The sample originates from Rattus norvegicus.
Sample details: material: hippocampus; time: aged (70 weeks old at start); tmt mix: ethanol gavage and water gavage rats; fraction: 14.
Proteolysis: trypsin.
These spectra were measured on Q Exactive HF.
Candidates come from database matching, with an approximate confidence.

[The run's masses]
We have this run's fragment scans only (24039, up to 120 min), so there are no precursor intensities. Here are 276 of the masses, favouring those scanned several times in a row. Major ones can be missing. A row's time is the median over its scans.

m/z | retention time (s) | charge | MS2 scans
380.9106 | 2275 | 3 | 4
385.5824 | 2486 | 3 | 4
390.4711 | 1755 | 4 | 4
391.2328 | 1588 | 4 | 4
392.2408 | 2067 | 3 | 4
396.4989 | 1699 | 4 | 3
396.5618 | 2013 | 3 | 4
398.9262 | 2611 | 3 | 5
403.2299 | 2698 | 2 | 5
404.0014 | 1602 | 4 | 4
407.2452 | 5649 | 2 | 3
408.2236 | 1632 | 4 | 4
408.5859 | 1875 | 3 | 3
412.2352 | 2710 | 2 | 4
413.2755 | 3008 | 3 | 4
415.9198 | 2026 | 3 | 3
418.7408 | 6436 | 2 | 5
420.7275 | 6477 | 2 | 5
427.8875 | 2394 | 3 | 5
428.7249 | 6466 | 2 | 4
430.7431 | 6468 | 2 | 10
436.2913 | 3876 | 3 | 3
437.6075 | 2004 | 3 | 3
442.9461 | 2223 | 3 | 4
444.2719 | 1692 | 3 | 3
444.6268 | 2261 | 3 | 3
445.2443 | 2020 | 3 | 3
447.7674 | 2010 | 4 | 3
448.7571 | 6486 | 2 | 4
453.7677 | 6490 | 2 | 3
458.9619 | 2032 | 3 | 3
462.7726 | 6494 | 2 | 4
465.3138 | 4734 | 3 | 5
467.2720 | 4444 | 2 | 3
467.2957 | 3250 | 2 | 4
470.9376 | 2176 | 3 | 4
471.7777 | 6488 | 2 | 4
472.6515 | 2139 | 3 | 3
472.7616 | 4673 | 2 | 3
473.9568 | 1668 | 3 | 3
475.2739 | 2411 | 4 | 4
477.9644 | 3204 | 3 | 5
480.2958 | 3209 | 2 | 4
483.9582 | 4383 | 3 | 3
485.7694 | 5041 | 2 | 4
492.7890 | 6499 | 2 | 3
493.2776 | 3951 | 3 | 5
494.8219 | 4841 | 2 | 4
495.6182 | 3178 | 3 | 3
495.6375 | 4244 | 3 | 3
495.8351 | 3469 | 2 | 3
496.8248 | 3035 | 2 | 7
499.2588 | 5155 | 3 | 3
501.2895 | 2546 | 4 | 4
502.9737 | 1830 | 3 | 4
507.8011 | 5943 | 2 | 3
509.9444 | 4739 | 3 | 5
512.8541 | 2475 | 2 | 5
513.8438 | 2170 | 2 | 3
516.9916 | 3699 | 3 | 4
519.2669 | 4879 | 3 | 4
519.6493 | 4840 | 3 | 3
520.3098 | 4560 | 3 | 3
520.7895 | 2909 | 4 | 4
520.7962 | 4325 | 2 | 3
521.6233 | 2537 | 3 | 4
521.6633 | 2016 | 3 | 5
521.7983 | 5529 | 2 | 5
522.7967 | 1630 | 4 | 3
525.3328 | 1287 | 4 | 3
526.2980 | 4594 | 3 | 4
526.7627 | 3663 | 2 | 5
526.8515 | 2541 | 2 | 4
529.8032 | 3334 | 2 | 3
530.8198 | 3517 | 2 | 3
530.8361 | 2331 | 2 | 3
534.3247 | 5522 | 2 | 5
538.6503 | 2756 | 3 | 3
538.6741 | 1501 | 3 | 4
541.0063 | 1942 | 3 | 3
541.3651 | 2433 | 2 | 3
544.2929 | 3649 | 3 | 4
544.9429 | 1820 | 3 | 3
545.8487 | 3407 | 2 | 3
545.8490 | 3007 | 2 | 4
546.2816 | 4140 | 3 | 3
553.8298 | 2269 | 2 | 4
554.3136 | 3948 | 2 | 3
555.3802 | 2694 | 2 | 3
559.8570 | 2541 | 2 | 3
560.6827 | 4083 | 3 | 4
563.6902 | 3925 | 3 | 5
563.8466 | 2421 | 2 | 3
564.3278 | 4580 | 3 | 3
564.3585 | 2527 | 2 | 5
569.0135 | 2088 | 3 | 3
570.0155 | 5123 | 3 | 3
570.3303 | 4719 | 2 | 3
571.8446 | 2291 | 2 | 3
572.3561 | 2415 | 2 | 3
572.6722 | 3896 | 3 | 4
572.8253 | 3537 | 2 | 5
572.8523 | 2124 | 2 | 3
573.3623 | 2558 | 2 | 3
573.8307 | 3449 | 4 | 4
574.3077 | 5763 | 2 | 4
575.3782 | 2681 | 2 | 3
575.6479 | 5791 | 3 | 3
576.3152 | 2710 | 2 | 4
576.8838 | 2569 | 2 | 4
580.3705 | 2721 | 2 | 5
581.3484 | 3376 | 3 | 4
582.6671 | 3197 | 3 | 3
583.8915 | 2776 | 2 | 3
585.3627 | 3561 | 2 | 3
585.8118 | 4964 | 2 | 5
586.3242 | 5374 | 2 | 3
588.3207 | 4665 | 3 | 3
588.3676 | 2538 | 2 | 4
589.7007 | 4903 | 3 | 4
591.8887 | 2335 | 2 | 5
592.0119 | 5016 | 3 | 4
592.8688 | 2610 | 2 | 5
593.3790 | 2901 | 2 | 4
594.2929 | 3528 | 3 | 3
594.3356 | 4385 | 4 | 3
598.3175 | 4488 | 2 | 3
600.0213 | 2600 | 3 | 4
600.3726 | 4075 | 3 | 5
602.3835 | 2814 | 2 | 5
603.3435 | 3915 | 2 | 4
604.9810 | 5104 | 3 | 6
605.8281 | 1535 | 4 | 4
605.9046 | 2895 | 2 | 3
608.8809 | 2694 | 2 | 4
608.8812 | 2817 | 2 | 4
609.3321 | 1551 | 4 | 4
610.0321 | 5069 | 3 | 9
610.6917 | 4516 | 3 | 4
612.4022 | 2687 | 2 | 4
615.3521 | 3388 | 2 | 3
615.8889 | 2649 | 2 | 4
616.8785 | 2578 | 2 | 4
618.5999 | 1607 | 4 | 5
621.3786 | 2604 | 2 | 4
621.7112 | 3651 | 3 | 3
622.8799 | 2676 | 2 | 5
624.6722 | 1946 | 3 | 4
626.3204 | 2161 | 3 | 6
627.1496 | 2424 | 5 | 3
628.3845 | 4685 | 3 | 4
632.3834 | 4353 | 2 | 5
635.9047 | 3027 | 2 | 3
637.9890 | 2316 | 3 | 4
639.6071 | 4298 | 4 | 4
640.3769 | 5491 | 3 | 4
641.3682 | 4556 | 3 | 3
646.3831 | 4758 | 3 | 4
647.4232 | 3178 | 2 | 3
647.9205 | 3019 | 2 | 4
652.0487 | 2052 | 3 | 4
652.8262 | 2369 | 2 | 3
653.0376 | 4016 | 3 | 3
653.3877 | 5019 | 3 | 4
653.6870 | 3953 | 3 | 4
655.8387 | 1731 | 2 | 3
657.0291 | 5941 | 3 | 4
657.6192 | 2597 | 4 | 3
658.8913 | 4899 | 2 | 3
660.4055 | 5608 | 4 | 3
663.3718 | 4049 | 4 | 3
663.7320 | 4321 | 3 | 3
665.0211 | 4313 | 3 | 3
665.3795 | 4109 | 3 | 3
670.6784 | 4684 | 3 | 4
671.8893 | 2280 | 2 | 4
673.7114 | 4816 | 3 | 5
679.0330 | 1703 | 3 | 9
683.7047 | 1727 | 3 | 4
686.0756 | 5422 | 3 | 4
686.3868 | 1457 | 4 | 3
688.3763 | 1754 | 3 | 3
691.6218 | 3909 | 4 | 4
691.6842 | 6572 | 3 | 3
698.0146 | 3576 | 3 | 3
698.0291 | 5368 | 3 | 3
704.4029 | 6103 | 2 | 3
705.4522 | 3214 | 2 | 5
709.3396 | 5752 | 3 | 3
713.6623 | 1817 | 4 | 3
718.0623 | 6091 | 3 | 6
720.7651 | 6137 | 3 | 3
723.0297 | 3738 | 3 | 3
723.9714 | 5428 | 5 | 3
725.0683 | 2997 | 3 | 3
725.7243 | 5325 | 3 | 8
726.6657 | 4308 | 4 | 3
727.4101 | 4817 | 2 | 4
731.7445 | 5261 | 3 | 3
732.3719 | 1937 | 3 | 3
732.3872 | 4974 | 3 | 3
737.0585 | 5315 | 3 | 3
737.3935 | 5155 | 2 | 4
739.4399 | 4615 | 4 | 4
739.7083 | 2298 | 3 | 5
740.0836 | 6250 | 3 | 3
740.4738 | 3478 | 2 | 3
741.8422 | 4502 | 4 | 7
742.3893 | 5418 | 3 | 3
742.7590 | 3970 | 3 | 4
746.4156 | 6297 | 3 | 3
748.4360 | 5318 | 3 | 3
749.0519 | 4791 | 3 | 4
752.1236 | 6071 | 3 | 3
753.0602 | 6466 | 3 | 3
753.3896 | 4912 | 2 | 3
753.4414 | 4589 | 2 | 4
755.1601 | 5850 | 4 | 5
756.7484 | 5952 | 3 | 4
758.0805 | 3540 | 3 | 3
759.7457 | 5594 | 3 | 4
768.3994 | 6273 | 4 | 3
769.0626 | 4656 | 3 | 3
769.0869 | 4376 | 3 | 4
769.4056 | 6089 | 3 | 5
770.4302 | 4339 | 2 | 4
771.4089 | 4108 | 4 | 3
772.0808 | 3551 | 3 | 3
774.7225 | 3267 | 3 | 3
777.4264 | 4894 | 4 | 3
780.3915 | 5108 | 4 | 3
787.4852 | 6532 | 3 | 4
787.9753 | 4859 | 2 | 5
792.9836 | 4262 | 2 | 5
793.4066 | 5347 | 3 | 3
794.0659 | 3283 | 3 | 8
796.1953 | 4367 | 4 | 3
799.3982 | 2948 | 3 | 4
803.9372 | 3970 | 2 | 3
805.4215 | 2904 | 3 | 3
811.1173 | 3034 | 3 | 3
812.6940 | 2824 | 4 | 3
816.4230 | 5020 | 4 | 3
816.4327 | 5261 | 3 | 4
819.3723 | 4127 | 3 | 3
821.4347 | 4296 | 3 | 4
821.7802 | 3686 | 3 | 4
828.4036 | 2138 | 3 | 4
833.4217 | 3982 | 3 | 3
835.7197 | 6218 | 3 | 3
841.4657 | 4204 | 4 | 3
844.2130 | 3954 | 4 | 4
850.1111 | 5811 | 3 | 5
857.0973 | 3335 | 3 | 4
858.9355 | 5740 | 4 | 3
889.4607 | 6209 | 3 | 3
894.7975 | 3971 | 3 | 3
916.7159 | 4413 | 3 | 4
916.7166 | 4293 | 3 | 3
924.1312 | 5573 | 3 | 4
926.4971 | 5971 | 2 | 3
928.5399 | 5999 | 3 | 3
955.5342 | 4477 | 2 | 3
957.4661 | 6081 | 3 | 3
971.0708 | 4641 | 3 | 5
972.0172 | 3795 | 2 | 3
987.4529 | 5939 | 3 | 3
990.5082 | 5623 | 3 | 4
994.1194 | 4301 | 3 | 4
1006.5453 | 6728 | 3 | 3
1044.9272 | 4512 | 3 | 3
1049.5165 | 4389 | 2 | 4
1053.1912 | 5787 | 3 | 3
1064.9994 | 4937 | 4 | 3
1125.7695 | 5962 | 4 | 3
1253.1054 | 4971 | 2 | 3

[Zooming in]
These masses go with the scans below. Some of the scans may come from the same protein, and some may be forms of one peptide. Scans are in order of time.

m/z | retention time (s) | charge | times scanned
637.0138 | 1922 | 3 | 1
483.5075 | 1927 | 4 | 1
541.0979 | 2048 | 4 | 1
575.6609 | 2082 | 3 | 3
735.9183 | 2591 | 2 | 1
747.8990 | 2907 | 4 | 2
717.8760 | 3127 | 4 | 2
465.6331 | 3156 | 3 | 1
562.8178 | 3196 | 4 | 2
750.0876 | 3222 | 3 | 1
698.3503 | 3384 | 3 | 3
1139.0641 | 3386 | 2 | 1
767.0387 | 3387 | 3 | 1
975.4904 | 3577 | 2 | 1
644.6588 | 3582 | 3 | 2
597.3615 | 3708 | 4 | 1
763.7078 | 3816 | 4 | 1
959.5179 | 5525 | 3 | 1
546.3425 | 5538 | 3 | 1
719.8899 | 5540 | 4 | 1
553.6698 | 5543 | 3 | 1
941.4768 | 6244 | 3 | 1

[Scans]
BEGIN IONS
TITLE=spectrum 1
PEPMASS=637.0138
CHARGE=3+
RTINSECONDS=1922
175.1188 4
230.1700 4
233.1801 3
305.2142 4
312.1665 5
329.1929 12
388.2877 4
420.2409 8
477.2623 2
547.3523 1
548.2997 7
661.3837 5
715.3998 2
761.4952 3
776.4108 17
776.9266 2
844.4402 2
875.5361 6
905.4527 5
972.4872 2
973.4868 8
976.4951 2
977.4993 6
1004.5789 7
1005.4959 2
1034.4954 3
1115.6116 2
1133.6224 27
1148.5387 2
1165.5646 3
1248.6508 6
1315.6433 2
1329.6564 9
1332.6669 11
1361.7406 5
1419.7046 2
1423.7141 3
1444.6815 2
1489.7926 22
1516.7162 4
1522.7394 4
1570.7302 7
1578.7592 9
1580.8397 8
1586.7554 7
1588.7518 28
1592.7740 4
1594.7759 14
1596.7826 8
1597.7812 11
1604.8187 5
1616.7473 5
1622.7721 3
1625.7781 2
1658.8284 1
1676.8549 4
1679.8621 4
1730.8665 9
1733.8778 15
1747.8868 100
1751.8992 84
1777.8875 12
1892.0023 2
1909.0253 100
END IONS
Peak identities: 1909.03 -> parent, 1133.62 -> y7, 1489.79 -> y11, 776.41 -> b5, 329.19 -> y3, 1580.84 -> b9, 420.24 -> b1, 1004.58 -> y6, 548.30 -> b3, 875.54 -> y5, 1248.65 -> y8, 312.17 -> y3-NH3, 1361.74 -> y9, 905.45 -> b6, 661.38 -> b4, 305.21 -> whole tag, 175.12 -> y1, 1034.50 -> b7, 761.50 -> y4, 1115.61 -> y7-H2O, 1148.54 -> b8, 477.26 -> b2
Proposed peptides:
1. [+304.2071]-DGALDEENK[+304.2071]PGR	99%

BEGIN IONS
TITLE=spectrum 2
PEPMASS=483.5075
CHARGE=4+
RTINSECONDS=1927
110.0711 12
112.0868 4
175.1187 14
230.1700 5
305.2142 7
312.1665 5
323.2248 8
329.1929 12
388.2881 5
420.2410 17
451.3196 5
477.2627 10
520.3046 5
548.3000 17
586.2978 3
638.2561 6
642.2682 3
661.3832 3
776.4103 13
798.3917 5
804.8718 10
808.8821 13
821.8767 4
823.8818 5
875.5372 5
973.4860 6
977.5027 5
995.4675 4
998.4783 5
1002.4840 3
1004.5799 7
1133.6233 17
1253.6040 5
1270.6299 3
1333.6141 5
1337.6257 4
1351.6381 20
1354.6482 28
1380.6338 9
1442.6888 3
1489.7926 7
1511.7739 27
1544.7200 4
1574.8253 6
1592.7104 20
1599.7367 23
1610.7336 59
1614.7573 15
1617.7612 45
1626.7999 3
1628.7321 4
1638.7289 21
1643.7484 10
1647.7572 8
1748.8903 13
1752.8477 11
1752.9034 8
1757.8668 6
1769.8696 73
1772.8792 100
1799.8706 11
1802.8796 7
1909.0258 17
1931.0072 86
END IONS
Relative to scan 1, the neutral mass is about 21.98 Da heavier. The peaks in common include that scan's b2, b3, b4, y1, y3, y5, y6 and y7. Shifted by that mass: that scan's b5 to 798.39, y8 to 1270.63, y11 to 1511.77.
Peak identities: 1931.01 -> parent, 1511.77 -> y11, 548.30 -> b3, 1133.62 -> y7, 420.24 -> b1, 175.12 -> y1, 329.19 -> y3, 477.26 -> b2, 305.21 -> whole tag, 1004.58 -> y6, 875.54 -> y5, 312.17 -> y3-NH3, 1253.60 -> y8-NH3, 520.30 -> a3, 798.39 -> b5, 112.09 -> imm R-NH3, 1270.63 -> y8, 661.38 -> b4
Proposed peptides:
1. [+304.2071]-DGALDEENK[+304.2071]PGR plus a sodium ion in place of a proton (+21.982 Da), site not determined	90%

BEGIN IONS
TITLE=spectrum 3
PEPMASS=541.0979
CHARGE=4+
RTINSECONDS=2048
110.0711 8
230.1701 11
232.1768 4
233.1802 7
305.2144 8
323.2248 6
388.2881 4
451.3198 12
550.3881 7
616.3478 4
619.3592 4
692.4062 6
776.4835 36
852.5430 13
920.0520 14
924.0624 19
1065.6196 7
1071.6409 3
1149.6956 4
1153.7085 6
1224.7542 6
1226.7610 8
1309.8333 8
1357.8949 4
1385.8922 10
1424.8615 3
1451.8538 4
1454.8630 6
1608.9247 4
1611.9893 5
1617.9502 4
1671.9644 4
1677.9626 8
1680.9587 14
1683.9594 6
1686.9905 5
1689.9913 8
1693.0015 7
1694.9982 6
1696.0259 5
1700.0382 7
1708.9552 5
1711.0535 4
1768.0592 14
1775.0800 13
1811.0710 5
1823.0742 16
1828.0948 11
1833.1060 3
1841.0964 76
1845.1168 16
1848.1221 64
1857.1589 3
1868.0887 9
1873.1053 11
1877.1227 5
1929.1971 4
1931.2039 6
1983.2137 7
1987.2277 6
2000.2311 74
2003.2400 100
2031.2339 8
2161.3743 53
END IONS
Peak identities: 2161.37 -> parent, 776.48 -> y4, 852.54 -> b2, 451.32 -> y1, 1385.89 -> b4, 1309.83 -> y6, 305.21 -> whole tag, 550.39 -> y2, 1611.99 -> b6, 1711.05 -> b7, 1357.89 -> a4, 1424.86 -> y7
Proposed peptides:
1. [+304.2071]-K[+304.2071]DTK[+304.2071]PEVK[+304.2071]	90%

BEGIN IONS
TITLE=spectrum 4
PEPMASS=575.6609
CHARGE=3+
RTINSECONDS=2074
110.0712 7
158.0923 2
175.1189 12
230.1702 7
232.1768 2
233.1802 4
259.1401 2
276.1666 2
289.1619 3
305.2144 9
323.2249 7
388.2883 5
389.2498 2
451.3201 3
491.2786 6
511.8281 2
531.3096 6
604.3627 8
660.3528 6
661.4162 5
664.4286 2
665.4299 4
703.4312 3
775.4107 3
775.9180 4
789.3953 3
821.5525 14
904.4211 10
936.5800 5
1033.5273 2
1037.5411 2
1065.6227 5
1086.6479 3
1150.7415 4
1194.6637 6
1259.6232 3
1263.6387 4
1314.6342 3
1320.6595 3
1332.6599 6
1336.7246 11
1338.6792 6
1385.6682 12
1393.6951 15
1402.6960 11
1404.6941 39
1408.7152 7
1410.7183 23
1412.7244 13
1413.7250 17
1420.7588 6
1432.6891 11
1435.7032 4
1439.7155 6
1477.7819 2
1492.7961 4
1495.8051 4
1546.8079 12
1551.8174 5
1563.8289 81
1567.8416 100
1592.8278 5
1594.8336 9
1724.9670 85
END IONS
Peak identities: 1724.97 -> parent, 821.55 -> y4, 175.12 -> y1, 1336.72 -> b6, 904.42 -> b5, 305.21 -> whole tag, 660.35 -> b3, 1194.66 -> y7, 531.31 -> b2, 936.58 -> y5, 1065.62 -> y6, 789.40 -> b4, 276.17 -> y2, 389.25 -> y3, 259.14 -> y2-NH3, 158.09 -> y1-NH3
Proposed peptides:
1. [+304.2071]-PEEEDK[+304.2071]LTR	90%

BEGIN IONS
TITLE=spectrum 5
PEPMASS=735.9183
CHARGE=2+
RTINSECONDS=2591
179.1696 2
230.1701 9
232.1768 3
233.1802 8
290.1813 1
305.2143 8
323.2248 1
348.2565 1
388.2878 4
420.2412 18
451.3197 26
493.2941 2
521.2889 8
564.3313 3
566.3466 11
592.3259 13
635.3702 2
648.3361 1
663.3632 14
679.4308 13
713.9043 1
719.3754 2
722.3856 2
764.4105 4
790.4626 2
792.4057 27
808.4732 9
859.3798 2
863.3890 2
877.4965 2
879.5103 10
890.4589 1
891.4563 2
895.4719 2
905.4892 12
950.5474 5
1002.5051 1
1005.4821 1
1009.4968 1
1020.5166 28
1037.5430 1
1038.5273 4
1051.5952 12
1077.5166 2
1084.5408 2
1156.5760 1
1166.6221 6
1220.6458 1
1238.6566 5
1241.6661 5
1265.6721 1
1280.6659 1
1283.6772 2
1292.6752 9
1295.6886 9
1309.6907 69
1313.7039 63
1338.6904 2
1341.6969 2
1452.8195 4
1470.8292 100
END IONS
Peak identities: 1470.83 -> parent, 1020.52 -> b7, 792.41 -> b5, 451.32 -> y1, 420.24 -> b1, 663.36 -> b4, 592.33 -> b3, 679.43 -> y3, 905.49 -> b6, 1051.60 -> y7, 566.35 -> y2, 879.51 -> y5, 808.47 -> y4, 305.21 -> whole tag, 521.29 -> b2, 950.55 -> y6, 764.41 -> a5, 564.33 -> a3, 635.37 -> a4, 877.50 -> a6, 493.29 -> a2, 790.46 -> y4-H2O, 1002.51 -> b7-H2O
Proposed peptides:
1. [+304.2071]-DTAAELDK[+304.2071]	99%

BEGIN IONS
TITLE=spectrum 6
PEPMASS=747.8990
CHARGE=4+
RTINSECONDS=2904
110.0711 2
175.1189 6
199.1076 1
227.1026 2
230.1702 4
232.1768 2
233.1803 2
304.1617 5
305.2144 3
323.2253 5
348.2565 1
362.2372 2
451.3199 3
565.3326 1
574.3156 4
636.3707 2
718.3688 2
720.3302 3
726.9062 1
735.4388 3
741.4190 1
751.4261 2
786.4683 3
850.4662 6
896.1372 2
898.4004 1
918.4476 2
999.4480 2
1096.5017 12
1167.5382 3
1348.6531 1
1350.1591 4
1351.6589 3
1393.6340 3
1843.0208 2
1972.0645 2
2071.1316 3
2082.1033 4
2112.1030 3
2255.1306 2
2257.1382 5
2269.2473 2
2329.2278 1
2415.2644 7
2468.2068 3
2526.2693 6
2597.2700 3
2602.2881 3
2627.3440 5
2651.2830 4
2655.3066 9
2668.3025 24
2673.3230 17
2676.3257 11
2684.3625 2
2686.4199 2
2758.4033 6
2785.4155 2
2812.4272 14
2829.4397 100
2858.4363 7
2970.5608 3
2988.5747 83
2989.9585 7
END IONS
Peak identities: 2988.57 -> parent, 2415.26 -> y15, 175.12 -> y1, 2627.34 -> y17, 304.16 -> y2, 574.32 -> b3, 2071.13 -> y11, 305.21 -> whole tag, 720.33 -> y5, 918.45 -> b7, 1843.02 -> y9, 1972.06 -> y10, 362.24 -> b1, 718.37 -> b5, 2269.25 -> b13
Proposed peptides:
1. [+304.2071]-GPDSGAEVEK[+304.2071]EK[+304.2071]ETWEER	90%

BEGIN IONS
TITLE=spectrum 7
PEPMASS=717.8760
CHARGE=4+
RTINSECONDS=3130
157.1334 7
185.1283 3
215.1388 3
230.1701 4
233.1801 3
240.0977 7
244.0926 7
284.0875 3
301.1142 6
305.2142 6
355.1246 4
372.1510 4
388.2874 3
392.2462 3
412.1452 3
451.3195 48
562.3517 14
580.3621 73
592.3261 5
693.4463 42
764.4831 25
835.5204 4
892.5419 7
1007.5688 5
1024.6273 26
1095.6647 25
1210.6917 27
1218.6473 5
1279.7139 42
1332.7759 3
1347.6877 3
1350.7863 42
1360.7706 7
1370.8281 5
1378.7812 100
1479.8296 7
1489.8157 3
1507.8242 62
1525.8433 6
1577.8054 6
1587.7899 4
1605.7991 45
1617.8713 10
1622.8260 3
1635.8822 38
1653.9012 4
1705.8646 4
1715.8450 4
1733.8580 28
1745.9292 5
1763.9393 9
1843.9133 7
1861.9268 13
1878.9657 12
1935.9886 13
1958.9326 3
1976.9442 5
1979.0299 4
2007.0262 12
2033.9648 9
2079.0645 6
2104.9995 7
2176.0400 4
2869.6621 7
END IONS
Peak identities: 1378.78 -> b8-H3PO4, 580.36 -> y2, 1507.82 -> b9-H3PO4, 451.32 -> y1, 1605.80 -> b9, 693.45 -> y3, 1279.71 -> b7-H3PO4, 1635.88 -> b10-H3PO4, 1733.86 -> b10, 1210.69 -> b6, 1024.63 -> b4, 764.48 -> y4, 1095.66 -> b5, 562.35 -> y2-H2O, 1935.99 -> b13-H3PO4, 1861.93 -> b11, 2007.03 -> b14-H3PO4, 1878.97 -> b12-H3PO4, 1763.94 -> b11-H3PO4, 2033.96 -> b13, 2105.00 -> b14, 157.13 -> internal-AL-CO, 244.09 -> internal-QD, 1843.91 -> b11-H2O, 892.54 -> y6, 1577.81 -> a9, 305.21 -> whole tag, 301.11 -> internal-QDG, 1976.94 -> b12, 1007.57 -> y7, 592.33 -> b3, 1715.85 -> b10-H2O, 2176.04 -> b15, 372.15 -> internal-QQD, 1587.79 -> b9-H2O, 835.52 -> y5, 1705.86 -> a10, 1958.93 -> b12-H2O, 185.13 -> internal-AL, 392.25 -> b1
Proposed peptides:
1. [+304.2071]-SAEK[+304.2071]ADS[+79.9663]VEQQDGAALEK[+304.2071]	99%

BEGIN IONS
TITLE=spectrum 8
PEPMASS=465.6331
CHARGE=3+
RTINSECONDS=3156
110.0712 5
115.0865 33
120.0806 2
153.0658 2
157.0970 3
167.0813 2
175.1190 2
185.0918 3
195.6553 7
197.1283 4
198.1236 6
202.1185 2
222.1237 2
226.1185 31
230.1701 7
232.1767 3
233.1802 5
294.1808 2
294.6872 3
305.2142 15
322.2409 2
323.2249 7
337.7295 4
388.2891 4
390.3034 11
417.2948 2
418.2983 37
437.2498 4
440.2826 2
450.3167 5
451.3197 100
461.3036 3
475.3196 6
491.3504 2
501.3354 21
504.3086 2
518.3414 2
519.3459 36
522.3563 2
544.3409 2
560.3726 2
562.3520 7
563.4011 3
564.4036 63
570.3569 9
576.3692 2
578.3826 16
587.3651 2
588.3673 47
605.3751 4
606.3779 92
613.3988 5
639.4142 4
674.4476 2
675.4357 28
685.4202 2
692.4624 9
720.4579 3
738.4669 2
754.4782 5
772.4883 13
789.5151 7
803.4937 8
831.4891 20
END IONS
Peak identities: 451.32 -> y1, 606.38 -> b3, 564.40 -> y2, 588.37 -> b3-H2O, 418.30 -> b1, 519.35 -> b2, 226.12 -> internal-PQ, 675.44 -> y3-NH3, 501.34 -> b2-H2O, 831.49 -> b5, 578.38 -> a3, 305.21 -> whole tag, 772.49 -> y4-NH3, 390.30 -> a1, 692.46 -> y3, 803.49 -> a5, 789.52 -> y4, 198.12 -> internal-PQ-CO, 185.09 -> internal-SP, 157.10 -> internal-SP-CO, 167.08 -> internal-SP-H2O, 674.45 -> y3-H2O, 685.42 -> b4-H2O, 491.35 -> a2
Proposed peptides:
1. [+304.2071]-ITSPQIK[+304.2071]	95%

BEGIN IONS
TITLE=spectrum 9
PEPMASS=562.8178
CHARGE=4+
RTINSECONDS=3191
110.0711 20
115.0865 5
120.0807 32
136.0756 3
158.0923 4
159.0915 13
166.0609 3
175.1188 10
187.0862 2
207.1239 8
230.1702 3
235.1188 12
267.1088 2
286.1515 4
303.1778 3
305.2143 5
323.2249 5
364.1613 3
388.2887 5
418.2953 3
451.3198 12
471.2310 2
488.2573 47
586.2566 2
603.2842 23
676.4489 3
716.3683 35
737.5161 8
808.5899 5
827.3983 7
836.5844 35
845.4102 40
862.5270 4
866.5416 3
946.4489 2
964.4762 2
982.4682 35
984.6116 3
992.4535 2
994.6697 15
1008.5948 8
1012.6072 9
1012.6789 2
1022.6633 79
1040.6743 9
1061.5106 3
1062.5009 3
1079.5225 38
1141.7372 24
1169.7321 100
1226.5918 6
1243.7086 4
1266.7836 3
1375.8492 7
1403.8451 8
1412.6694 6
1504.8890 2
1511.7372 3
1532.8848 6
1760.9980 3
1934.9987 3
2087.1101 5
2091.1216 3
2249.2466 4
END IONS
Peak identities: 1169.73 -> b4, 1022.66 -> b3, 488.26 -> y5, 845.41 -> y8, 1079.52 -> y10, 836.58 -> b2, 716.37 -> y7, 982.47 -> y9, 120.08 -> imm F, 1141.74 -> a4, 603.28 -> y6, 110.07 -> imm H, 994.67 -> a3, 159.09 -> imm W, 235.12 -> internal-PH, 175.12 -> y1, 1403.85 -> b6, 737.52 -> b1, 207.12 -> internal-PH-CO, 1375.85 -> a6, 827.40 -> y8-H2O, 1226.59 -> y11, 1532.88 -> b7, 1412.67 -> y12, 305.21 -> whole tag, 808.59 -> a2, 158.09 -> y1-NH3, 286.15 -> y3-NH3, 364.16 -> internal-PHE, 1761.00 -> b9, 1511.74 -> y13, 1062.50 -> y10-NH3, 303.18 -> y3, 1266.78 -> b5, 1061.51 -> y10-H2O, 267.11 -> internal-HE, 1504.89 -> a7, 586.26 -> y6-NH3, 471.23 -> y5-NH3
Proposed peptides:
1. [+304.2071]-K[+304.2071]VWFPHELDGQGAR	99%

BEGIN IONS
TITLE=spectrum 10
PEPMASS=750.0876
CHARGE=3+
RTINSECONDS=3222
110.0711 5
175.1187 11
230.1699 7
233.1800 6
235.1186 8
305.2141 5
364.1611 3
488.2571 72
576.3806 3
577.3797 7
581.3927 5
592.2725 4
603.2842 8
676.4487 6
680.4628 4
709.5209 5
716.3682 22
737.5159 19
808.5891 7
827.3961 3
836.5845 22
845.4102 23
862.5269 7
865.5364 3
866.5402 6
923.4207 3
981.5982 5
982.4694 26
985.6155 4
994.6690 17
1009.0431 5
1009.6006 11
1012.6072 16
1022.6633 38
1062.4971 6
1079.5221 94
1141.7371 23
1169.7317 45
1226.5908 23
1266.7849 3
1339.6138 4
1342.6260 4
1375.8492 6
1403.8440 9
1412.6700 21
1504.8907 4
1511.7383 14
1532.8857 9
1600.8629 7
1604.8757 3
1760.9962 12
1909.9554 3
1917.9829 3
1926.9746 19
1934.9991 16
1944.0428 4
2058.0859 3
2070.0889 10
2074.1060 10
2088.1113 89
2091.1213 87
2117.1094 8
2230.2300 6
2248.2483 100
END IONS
Same neutral mass as scan 9, at another charge. The peaks in common include that scan's y6, y7, y8, y9, y10, y11, y12 and y13.
Peak identities: 2248.25 -> parent, 1079.52 -> y10, 488.26 -> y5, 1169.73 -> b4, 1022.66 -> b3, 982.47 -> y9, 845.41 -> y8, 1226.59 -> y11, 1141.74 -> a4, 716.37 -> y7, 836.58 -> b2, 1412.67 -> y12, 737.52 -> b1, 994.67 -> a3, 1511.74 -> y13, 1761.00 -> b9, 175.12 -> y1, 1403.84 -> b6, 1532.89 -> b7, 603.28 -> y6, 235.12 -> internal-PH, 808.59 -> a2, 1062.50 -> y10-NH3, 1375.85 -> a6, 110.07 -> imm H, 305.21 -> whole tag, 709.52 -> a1, 592.27 -> internal-PHELD, 1504.89 -> a7, 827.40 -> y8-H2O, 1266.78 -> b5, 364.16 -> internal-PHE
Proposed peptides:
1. [+304.2071]-K[+304.2071]VWFPHELDGQGAR	99%

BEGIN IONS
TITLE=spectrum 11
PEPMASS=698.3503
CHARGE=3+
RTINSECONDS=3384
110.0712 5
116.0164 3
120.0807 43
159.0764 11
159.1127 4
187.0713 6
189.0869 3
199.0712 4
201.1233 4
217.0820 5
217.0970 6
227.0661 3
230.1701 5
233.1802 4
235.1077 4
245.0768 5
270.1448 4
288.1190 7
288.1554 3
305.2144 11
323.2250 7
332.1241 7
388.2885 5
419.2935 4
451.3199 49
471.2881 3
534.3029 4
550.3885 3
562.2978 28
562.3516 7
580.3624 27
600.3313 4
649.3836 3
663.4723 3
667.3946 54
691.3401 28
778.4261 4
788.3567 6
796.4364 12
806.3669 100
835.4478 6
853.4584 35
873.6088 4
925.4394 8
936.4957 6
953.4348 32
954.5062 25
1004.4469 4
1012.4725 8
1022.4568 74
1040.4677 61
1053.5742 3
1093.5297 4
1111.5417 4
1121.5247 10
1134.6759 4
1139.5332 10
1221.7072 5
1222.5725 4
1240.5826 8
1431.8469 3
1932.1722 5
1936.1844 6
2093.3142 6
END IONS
Peak identities: 806.37 -> b4, 1022.46 -> b6-H2O, 1040.47 -> b6, 667.39 -> y3, 451.32 -> y1, 120.08 -> imm F, 853.46 -> y5, 953.43 -> b5, 562.30 -> b2, 691.34 -> b3, 580.36 -> y2, 954.51 -> y6, 796.44 -> y4, 159.08 -> internal-TG, 305.21 -> whole tag, 1139.53 -> b7, 1121.52 -> b7-H2O, 1240.58 -> b8, 925.44 -> a5, 1012.47 -> a6, 562.35 -> y2-H2O, 288.12 -> internal-TGE, 835.45 -> y5-H2O, 217.10 -> internal-FS-H2O, 936.50 -> y6-H2O, 187.07 -> internal-GE, 788.36 -> b4-H2O, 245.08 -> internal-ED, 217.08 -> internal-ES, 235.11 -> internal-FS, 1111.54 -> a7, 1222.57 -> b8-H2O, 534.30 -> a2, 778.43 -> y4-H2O, 270.14 -> internal-SVT-H2O, 201.12 -> internal-VT, 199.07 -> internal-ES-H2O, 649.38 -> y3-H2O, 189.09 -> internal-ES-CO, 288.16 -> internal-SVT, 227.07 -> internal-ED-H2O, 1053.57 -> y7
Proposed peptides:
1. [+304.2071]-PC[+57.0215]EDFSVTGESEK[+304.2071]	99%

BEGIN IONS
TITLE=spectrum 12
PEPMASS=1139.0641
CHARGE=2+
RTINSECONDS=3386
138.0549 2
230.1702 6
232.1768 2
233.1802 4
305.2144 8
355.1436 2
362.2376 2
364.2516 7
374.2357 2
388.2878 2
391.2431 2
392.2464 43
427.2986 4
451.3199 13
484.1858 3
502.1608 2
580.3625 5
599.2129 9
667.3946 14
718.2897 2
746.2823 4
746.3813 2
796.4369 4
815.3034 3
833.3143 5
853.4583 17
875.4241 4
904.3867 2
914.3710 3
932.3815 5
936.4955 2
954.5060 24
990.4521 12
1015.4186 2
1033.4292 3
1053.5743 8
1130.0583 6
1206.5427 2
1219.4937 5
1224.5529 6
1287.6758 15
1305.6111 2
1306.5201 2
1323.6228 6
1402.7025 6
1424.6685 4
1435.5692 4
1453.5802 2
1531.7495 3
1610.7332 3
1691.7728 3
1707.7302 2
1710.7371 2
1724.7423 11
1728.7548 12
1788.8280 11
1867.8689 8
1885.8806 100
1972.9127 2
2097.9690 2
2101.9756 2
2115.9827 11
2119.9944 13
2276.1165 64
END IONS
Compared with scan 11, the neutral mass is about 184.08 Da heavier. Recurring here: scan 11's y1, y2, y3, y4, y5, y6 and y7. Shifted by that mass: scan 11's b2 to 746.38 (b4 here), b3 to 875.42 (b5 here), b4 to 990.45 (b6 here), b6 to 1224.55 (b8 here), b7 to 1323.62 (b9 here).
Peak identities: 1885.88 -> y14, 392.25 -> b1, 954.51 -> y6, 853.46 -> y5, 1287.68 -> y9, 667.39 -> y3, 451.32 -> y1, 990.45 -> b6, 1788.83 -> y13, 599.21 -> internal-PPC[+57.0215]ED, 305.21 -> whole tag, 1867.87 -> y14-H2O, 1053.57 -> y7, 364.25 -> a1, 1224.55 -> b8, 1402.70 -> y10, 1130.06 -> parent-H2O^2, 1323.62 -> b9, 580.36 -> y2, 746.28 -> internal-PPC[+57.0215]EDF, 875.42 -> b5, 796.44 -> y4, 1424.67 -> b10, 1610.73 -> b12, 484.19 -> internal-PPC[+57.0215]E, 1531.75 -> y11, 1691.77 -> y12, 1305.61 -> b9-H2O, 1206.54 -> b8-H2O, 746.38 -> b4, 502.16 -> internal-PC[+57.0215]ED, 355.14 -> internal-PPC[+57.0215], 936.50 -> y6-H2O
Proposed peptides:
1. [+304.2071]-SPPC[+57.0215]EDFSVTGESEK[+304.2071]	99%

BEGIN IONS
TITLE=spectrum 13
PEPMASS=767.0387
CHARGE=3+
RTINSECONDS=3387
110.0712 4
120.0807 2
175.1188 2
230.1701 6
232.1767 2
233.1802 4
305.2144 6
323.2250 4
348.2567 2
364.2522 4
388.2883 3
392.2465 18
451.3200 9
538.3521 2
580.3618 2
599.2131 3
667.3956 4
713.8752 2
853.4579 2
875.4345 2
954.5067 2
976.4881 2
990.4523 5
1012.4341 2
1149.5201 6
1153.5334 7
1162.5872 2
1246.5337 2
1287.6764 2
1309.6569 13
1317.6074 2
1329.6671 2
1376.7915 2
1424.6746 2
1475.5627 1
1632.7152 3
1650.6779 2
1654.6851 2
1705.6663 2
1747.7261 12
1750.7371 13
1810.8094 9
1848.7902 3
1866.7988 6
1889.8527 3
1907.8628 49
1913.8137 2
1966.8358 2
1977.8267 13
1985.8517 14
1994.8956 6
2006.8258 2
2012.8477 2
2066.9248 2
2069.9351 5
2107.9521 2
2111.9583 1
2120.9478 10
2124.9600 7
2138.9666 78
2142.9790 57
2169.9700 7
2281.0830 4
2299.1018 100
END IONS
Compared with scan 12, this peptide measures about 21.98 Da heavier. Shared peaks include scan 12's b1, y1, y2, y3, y5, y6 and y9. Shifted by that mass: that scan's b6 to 1012.43, b8 to 1246.53, b12 to 1632.72, y10 to 1424.67, y13 to 1810.81.
Peak identities: 2299.10 -> parent, 1907.86 -> y14, 392.25 -> b1, 451.32 -> y1, 1810.81 -> y13, 305.21 -> whole tag, 364.25 -> a1, 667.40 -> y3, 1848.79 -> b14, 1889.85 -> y14-H2O, 1632.72 -> b12, 853.46 -> y5, 1287.68 -> y9, 1246.53 -> b8, 954.51 -> y6, 1012.43 -> b6, 1424.67 -> y10, 120.08 -> imm F, 580.36 -> y2
Proposed peptides:
1. [+304.2071]-SPPC[+57.0215]EDFSVTGESEK[+304.2071] and a sodium ion in place of a proton (+21.982 Da), position not fixed by the fragments	90%

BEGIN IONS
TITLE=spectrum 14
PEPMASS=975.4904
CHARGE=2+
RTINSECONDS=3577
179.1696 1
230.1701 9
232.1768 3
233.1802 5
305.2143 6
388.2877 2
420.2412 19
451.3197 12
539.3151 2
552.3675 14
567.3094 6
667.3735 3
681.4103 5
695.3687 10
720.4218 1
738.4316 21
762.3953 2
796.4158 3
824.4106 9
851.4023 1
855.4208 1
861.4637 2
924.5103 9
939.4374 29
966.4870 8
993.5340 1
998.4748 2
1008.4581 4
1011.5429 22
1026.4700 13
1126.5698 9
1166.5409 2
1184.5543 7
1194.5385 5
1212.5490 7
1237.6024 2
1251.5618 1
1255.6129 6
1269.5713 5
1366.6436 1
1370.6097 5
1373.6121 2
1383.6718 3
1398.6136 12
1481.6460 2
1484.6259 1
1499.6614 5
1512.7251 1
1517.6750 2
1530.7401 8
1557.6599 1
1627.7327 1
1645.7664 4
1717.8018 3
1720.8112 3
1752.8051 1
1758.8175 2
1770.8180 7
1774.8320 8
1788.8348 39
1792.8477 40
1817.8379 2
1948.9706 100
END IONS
Peak identities: 939.44 -> b5, 1011.54 -> y6, 738.43 -> y4, 420.24 -> b1, 552.37 -> y2, 1026.47 -> b6, 1398.61 -> b9, 451.32 -> y1, 695.37 -> b3, 924.51 -> y5, 824.41 -> b4, 1126.57 -> y7, 1530.74 -> y10, 966.49 -> parent-H2O^2, 1212.55 -> b7, 1184.55 -> a7, 1255.61 -> y8, 567.31 -> b2, 305.21 -> whole tag, 1269.57 -> b8, 681.41 -> y3, 1194.54 -> b7-H2O, 1370.61 -> a9, 1499.66 -> b10, 1008.46 -> b6-H2O, 1383.67 -> y9, 667.37 -> a3, 796.42 -> a4, 539.32 -> a2, 1481.65 -> b10-H2O, 998.47 -> a6, 1237.60 -> y8-H2O, 993.53 -> y6-H2O, 1366.64 -> y9-NH3, 720.42 -> y4-H2O, 1251.56 -> b8-H2O, 1512.73 -> y10-H2O
Proposed peptides:
1. [+304.2071]-DFQEDSWGETK[+304.2071]	99%

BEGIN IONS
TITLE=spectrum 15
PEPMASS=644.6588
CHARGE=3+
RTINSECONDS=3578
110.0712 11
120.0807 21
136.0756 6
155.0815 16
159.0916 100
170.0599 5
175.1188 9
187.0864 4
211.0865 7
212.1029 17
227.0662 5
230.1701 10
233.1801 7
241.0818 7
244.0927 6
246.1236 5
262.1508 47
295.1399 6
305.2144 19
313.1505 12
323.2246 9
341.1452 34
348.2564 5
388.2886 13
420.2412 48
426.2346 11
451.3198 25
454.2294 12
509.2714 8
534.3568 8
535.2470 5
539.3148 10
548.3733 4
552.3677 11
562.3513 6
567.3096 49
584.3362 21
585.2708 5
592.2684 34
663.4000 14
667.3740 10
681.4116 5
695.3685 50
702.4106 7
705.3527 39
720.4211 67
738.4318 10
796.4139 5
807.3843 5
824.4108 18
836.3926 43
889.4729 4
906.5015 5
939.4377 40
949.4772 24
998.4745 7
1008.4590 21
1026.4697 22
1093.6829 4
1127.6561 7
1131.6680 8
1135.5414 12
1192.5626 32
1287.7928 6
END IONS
Peak identities: none
Proposed peptides: unknown

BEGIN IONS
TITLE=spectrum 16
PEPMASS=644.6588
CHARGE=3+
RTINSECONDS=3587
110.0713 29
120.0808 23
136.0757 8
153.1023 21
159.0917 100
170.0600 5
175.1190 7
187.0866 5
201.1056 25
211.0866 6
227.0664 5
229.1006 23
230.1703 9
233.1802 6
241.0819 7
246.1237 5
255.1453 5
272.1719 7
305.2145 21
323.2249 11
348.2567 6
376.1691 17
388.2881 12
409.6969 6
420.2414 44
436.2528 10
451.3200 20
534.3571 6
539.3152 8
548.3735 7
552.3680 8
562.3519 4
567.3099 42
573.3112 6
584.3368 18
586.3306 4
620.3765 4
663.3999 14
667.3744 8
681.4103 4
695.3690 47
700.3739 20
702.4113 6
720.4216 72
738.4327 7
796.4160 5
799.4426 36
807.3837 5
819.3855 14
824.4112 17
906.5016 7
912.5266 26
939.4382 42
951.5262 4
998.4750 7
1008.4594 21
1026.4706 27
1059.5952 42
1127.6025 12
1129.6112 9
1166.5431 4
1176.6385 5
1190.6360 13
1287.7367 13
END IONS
Relative to scan 14, this peptide measures about 18.01 Da lighter. The peaks in common include scan 14's b1, b2, b3, b4, b5, b6, y1 and y2. Shifted by that mass: that scan's y3 to 663.40, y4 to 720.42, y5 to 906.50.
Peak identities: 159.09 -> imm W, 720.42 -> y4, 695.37 -> b3, 420.24 -> b1, 939.44 -> b5, 567.31 -> b2, 1026.47 -> b6, 120.08 -> imm F, 1008.46 -> b6-H2O, 305.21 -> whole tag, 451.32 -> y1, 824.41 -> b4, 663.40 -> y3, 539.32 -> a2, 667.37 -> a3, 552.37 -> y2, 998.48 -> a6, 906.50 -> y5, 534.36 -> y2-H2O, 702.41 -> y4-H2O, 807.38 -> b4-NH3, 796.42 -> a4
Proposed peptides:
1. [+304.2071]-DFQEDSWGE[-18.0106]TK[+304.2071]	60%
2. [+304.2071]-DFQEDSWGET[-18.0106]K[+304.2071]	20%
3. none of these	20%
Localization is not certain.

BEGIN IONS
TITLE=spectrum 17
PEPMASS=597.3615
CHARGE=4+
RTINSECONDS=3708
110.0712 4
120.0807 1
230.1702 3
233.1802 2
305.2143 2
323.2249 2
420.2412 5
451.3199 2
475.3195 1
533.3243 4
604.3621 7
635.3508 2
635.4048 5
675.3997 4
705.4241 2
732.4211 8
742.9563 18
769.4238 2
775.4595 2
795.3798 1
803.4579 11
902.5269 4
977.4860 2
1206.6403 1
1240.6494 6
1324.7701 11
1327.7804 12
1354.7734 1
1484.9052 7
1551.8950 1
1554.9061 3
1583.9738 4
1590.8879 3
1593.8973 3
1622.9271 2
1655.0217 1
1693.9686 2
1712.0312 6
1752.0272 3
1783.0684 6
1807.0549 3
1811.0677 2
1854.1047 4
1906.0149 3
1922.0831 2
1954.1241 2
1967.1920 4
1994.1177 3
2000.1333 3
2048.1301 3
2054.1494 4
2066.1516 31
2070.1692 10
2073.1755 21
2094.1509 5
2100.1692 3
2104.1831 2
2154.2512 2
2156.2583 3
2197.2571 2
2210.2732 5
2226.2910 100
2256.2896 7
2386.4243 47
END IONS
Peak identities: none
Proposed peptides: unknown

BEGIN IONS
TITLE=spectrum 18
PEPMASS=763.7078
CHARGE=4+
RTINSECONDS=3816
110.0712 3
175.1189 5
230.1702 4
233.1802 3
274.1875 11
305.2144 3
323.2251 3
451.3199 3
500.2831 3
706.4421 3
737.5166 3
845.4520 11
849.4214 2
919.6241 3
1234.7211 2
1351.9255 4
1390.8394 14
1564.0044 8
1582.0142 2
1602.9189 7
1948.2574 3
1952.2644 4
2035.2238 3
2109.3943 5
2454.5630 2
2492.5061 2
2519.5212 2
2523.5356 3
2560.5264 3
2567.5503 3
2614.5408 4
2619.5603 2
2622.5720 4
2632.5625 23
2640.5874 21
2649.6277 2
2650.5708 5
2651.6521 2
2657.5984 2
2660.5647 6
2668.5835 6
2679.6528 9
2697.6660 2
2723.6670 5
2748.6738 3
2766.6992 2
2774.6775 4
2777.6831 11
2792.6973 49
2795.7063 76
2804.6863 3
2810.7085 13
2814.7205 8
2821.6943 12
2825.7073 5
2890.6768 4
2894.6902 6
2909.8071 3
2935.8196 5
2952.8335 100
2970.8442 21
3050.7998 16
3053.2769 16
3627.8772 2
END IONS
Peak identities: 2632.56 -> b12-NH3, 1390.84 -> y9, 274.19 -> y2, 845.45 -> y7, 1564.00 -> b6-H3PO4, 1602.92 -> y11, 175.12 -> y1, 2109.39 -> b8-H3PO4, 1351.93 -> b4-H3PO4, 2035.22 -> y12, 305.21 -> whole tag, 919.62 -> b3-H3PO4, 737.52 -> b1, 500.28 -> y4, 2454.56 -> b11-H3PO4
Proposed peptides:
1. [+304.2071]-K[+304.2071]LS[+79.9663]K[+304.2071]PDLK[+304.2071]PFTPEVR	98%

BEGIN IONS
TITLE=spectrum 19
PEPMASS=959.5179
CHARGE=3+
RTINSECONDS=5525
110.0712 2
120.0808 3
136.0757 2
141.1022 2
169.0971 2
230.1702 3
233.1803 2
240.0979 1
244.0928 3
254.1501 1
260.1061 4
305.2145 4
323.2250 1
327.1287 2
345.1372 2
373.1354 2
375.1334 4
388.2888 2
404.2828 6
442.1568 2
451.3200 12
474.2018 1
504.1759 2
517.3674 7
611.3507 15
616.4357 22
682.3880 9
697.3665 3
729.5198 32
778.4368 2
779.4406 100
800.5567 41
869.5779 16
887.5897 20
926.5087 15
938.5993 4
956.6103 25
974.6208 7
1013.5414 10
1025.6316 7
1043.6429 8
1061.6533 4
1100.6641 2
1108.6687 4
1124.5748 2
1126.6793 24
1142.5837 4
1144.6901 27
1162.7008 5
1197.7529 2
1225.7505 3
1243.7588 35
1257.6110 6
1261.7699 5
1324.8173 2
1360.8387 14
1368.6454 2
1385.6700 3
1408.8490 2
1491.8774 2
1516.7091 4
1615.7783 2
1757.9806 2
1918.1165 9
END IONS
Peak identities: 779.44 -> y4, 800.56 -> b5, 1243.76 -> b10-H2O, 729.52 -> b4, 1144.69 -> b9-H2O, 956.61 -> b7-H2O, 616.44 -> b3, 887.59 -> b6, 869.58 -> b6-H2O, 926.51 -> y5, 611.35 -> y2, 1360.84 -> b11, 451.32 -> y1, 1013.54 -> y6, 682.39 -> y3, 1043.64 -> b8-H2O, 974.62 -> b7, 517.37 -> b2, 1257.61 -> y8, 404.28 -> b1, 1162.70 -> b9, 1261.77 -> b10, 1142.58 -> y7, 305.21 -> whole tag, 1516.71 -> y10, 260.11 -> internal-MQ, 375.13 -> internal-MQD, 1061.65 -> b8, 120.08 -> imm F, 244.09 -> internal-QD, 1385.67 -> y9, 373.14 -> internal-QDE, 1491.88 -> b12, 169.10 -> internal-PA, 1368.65 -> y9-NH3, 1615.78 -> y11, 141.10 -> internal-PA-CO, 504.18 -> internal-MQDE, 1124.57 -> y7-H2O, 474.20 -> internal-VMQD
Proposed peptides:
1. [+304.2071]-VLVLASSSTVVMQDESFPAC[+57.0215]K[+304.2071]	99%

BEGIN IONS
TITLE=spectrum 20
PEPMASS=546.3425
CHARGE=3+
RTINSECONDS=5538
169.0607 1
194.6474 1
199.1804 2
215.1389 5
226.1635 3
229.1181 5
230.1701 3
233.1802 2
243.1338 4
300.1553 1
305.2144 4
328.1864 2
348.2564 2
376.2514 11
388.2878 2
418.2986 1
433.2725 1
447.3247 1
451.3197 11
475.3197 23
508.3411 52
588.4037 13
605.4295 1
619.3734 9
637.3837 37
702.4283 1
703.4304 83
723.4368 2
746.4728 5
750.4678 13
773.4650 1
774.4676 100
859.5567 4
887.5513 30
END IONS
Peak identities: 774.47 -> b5, 703.43 -> b4, 508.34 -> y2, 637.38 -> y3, 887.55 -> b6, 475.32 -> b2, 588.40 -> b3, 750.47 -> y4, 376.25 -> b1, 451.32 -> y1, 619.37 -> y3-H2O, 229.12 -> internal-LD, 215.14 -> internal-LE-CO, 746.47 -> a5, 305.21 -> whole tag, 859.56 -> a6, 243.13 -> internal-LE, 226.16 -> y1^2, 328.19 -> internal-VLD, 348.26 -> a1, 447.32 -> a2, 300.16 -> internal-LDA
Proposed peptides:
1. [+304.2071]-AVLDALLEGK[+304.2071]	99%

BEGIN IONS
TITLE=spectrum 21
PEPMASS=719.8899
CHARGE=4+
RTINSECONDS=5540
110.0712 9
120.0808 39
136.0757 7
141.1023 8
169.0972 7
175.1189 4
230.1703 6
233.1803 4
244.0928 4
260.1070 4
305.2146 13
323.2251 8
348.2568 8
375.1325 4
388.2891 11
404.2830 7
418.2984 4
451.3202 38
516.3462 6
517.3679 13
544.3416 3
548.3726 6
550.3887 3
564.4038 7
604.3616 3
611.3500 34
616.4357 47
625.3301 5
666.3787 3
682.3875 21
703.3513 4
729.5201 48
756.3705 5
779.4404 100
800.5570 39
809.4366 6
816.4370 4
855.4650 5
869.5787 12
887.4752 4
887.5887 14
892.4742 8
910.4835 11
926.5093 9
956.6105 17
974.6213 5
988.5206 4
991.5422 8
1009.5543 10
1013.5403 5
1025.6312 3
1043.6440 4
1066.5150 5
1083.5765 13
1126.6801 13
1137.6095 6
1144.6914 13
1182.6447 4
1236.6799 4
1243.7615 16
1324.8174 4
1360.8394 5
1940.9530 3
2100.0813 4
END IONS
The same neutral mass as scan 19, in a different charge state and at about the same time. The peaks in common include scan 19's b7, b11, y1, y2, y3, y4, y5 and y6.
Peak identities: 779.44 -> y4, 729.52 -> b4, 616.44 -> b3, 120.08 -> imm F, 800.56 -> b5, 451.32 -> y1, 611.35 -> y2, 682.39 -> y3, 956.61 -> b7-H2O, 1243.76 -> b10-H2O, 887.59 -> b6, 1144.69 -> b9-H2O, 305.21 -> whole tag, 517.37 -> b2, 869.58 -> b6-H2O, 926.51 -> y5, 141.10 -> internal-PA-CO, 169.10 -> internal-PA, 404.28 -> b1, 974.62 -> b7, 1360.84 -> b11, 1013.54 -> y6, 260.11 -> internal-MQ, 375.13 -> internal-MQD, 1043.64 -> b8-H2O, 244.09 -> internal-QD
Proposed peptides:
1. [+304.2071]-VLVLASSSTVVMQDESFPAC[+57.0215]K[+304.2071]	99%

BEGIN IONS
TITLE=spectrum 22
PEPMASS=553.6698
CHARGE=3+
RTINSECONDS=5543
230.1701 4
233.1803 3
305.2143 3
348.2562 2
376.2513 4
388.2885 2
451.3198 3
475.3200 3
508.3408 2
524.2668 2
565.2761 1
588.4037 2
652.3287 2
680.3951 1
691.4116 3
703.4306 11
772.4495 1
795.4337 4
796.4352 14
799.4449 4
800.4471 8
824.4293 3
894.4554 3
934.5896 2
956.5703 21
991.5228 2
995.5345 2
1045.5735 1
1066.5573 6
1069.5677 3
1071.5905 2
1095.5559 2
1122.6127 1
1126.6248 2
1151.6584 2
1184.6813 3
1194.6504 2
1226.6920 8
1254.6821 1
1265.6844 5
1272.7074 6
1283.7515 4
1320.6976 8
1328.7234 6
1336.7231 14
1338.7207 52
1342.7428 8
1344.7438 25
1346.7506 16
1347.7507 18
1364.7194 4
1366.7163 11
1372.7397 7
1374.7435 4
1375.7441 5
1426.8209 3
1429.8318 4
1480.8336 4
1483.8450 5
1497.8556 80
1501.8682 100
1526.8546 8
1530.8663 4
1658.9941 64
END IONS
Peak identities: 1658.99 -> parent, 956.57 -> y6, 703.43 -> b4, 1283.75 -> y9, 376.25 -> b1, 451.32 -> y1, 305.21 -> whole tag, 475.32 -> b2, 1184.68 -> y8, 1071.59 -> y7, 1151.66 -> b8, 508.34 -> y2, 588.40 -> b3, 348.26 -> a1, 772.45 -> y4
Proposed peptides:
1. [+304.2071]-AVLDALLEGK[+304.2071], carrying a sodium ion in place of a proton (+21.982 Da) at an undetermined site	40%
2. none of these	60%

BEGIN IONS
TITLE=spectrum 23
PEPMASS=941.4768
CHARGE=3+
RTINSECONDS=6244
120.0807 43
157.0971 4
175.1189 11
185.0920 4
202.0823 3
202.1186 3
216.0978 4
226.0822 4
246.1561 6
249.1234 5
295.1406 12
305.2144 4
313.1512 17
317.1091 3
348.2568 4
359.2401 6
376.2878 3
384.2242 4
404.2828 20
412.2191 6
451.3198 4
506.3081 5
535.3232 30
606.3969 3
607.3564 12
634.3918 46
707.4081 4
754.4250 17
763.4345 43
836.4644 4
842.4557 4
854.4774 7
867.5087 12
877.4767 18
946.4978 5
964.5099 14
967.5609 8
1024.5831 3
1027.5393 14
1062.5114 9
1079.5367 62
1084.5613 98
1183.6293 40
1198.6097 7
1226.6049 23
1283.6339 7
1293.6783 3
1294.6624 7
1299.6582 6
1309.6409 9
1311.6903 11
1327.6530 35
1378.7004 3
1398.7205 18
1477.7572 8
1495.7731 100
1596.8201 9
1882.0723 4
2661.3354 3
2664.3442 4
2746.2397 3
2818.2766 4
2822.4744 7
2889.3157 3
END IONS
Peak identities: 1495.77 -> y13, 1084.56 -> y9, 1079.54 -> b7, 634.39 -> b3, 763.43 -> b4, 120.08 -> imm F, 1183.63 -> y10, 1327.65 -> b9, 535.32 -> b2, 1226.60 -> b8, 404.28 -> b1, 1398.72 -> y12, 877.48 -> b5, 754.43 -> y6, 313.15 -> internal-PSQ, 964.51 -> b6, 1027.54 -> y8, 295.14 -> internal-PSQ-H2O, 607.36 -> y5, 867.51 -> y7, 1311.69 -> y11, 175.12 -> y1, 1309.64 -> b9-H2O, 1596.82 -> y14, 1062.51 -> b7-NH3, 1477.76 -> y13-H2O, 1294.66 -> y11-NH3, 1198.61 -> a8, 1299.66 -> a9, 246.16 -> y2, 359.24 -> y3, 412.22 -> internal-PSQV, 506.31 -> y4, 249.12 -> internal-FT, 946.50 -> b6-H2O, 185.09 -> internal-PS, 157.10 -> internal-VG, 216.10 -> internal-SQ, 305.21 -> whole tag, 202.08 -> internal-NS, 1293.68 -> y11-H2O, 606.40 -> a3, 376.29 -> a1, 317.11 -> internal-NSD
Proposed peptides:
1. [+304.2071]-VMVENSDFTPSQVGC[+57.0215]LFTFLAR	99%

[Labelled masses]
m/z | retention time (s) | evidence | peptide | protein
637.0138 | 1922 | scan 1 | [+304.2071]-DGALDEENK[+304.2071]PGR | Map1a
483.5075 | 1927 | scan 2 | [+304.2071]-DGALDEENK[+304.2071]PGR with a sodium ion in place of a proton (+21.982 Da); the site is not settled | Map1a
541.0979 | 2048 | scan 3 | [+304.2071]-K[+304.2071]DTK[+304.2071]PEVK[+304.2071] | Map1a
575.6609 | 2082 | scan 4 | [+304.2071]-PEEEDK[+304.2071]LTR | Map1a
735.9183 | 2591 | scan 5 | [+304.2071]-DTAAELDK[+304.2071] | Map1a
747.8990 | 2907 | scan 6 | [+304.2071]-GPDSGAEVEK[+304.2071]EK[+304.2071]ETWEER | Map1a
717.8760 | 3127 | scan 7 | [+304.2071]-SAEK[+304.2071]ADS[+79.9663]VEQQDGAALEK[+304.2071] | Map1a
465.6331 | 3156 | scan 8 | [+304.2071]-ITSPQIK[+304.2071] | Vps8
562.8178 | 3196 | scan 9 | [+304.2071]-K[+304.2071]VWFPHELDGQGAR | Map1a
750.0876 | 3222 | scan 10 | [+304.2071]-K[+304.2071]VWFPHELDGQGAR | Map1a
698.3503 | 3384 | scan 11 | [+304.2071]-PC[+57.0215]EDFSVTGESEK[+304.2071] | Map1a
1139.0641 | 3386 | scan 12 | [+304.2071]-SPPC[+57.0215]EDFSVTGESEK[+304.2071] | Map1a
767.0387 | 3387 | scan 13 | [+304.2071]-SPPC[+57.0215]EDFSVTGESEK[+304.2071] + a sodium ion in place of a proton (+21.982 Da) (site open) | Map1a
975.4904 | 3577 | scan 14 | [+304.2071]-DFQEDSWGETK[+304.2071] | Map1a
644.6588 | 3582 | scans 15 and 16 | [+304.2071]-DFQEDSWGE[-18.0106]TK[+304.2071] (site uncertain) | Map1a
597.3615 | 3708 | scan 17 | unassigned | -
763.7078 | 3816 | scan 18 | [+304.2071]-K[+304.2071]LS[+79.9663]K[+304.2071]PDLK[+304.2071]PFTPEVR | Map1a
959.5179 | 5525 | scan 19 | [+304.2071]-VLVLASSSTVVMQDESFPAC[+57.0215]K[+304.2071] | Map1a
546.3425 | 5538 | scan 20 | [+304.2071]-AVLDALLEGK[+304.2071] | Map1a (or a close relative)
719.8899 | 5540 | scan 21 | [+304.2071]-VLVLASSSTVVMQDESFPAC[+57.0215]K[+304.2071] | Map1a
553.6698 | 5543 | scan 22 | [+304.2071]-AVLDALLEGK[+304.2071] plus a sodium ion in place of a proton (+21.982 Da), site not determined (only a guess) | Map1a (or a close relative), if the peptide is right
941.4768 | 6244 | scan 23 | [+304.2071]-VMVENSDFTPSQVGC[+57.0215]LFTFLAR | Vps8

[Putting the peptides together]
- Scans 1, 2, 3, 4, 5, 6, 7, 9, 10, 11, 12, 13, 14, 16, 18, 19, 20 and 21: 13 peptides of Microtubule-associated protein 1A (Map1a, P34926). These scans cover residues 450-472, 608-625, 907-921, 1017-1027, 1359-1370, 1387-1394, 1568-1585, 1672-1685, 1748-1756, 2706-2715 and 2751-2771 of its 2774 residues. 1 of the peptides could also come from a close relative. Scan 22 may belong here too.
- Scans 8 and 23: 2 peptides of VPS8 subunit of CORVET complex (Vps8, A0A8I5XWN5). These scans cover residues 817-838 and 1330-1336 of its 1431 residues.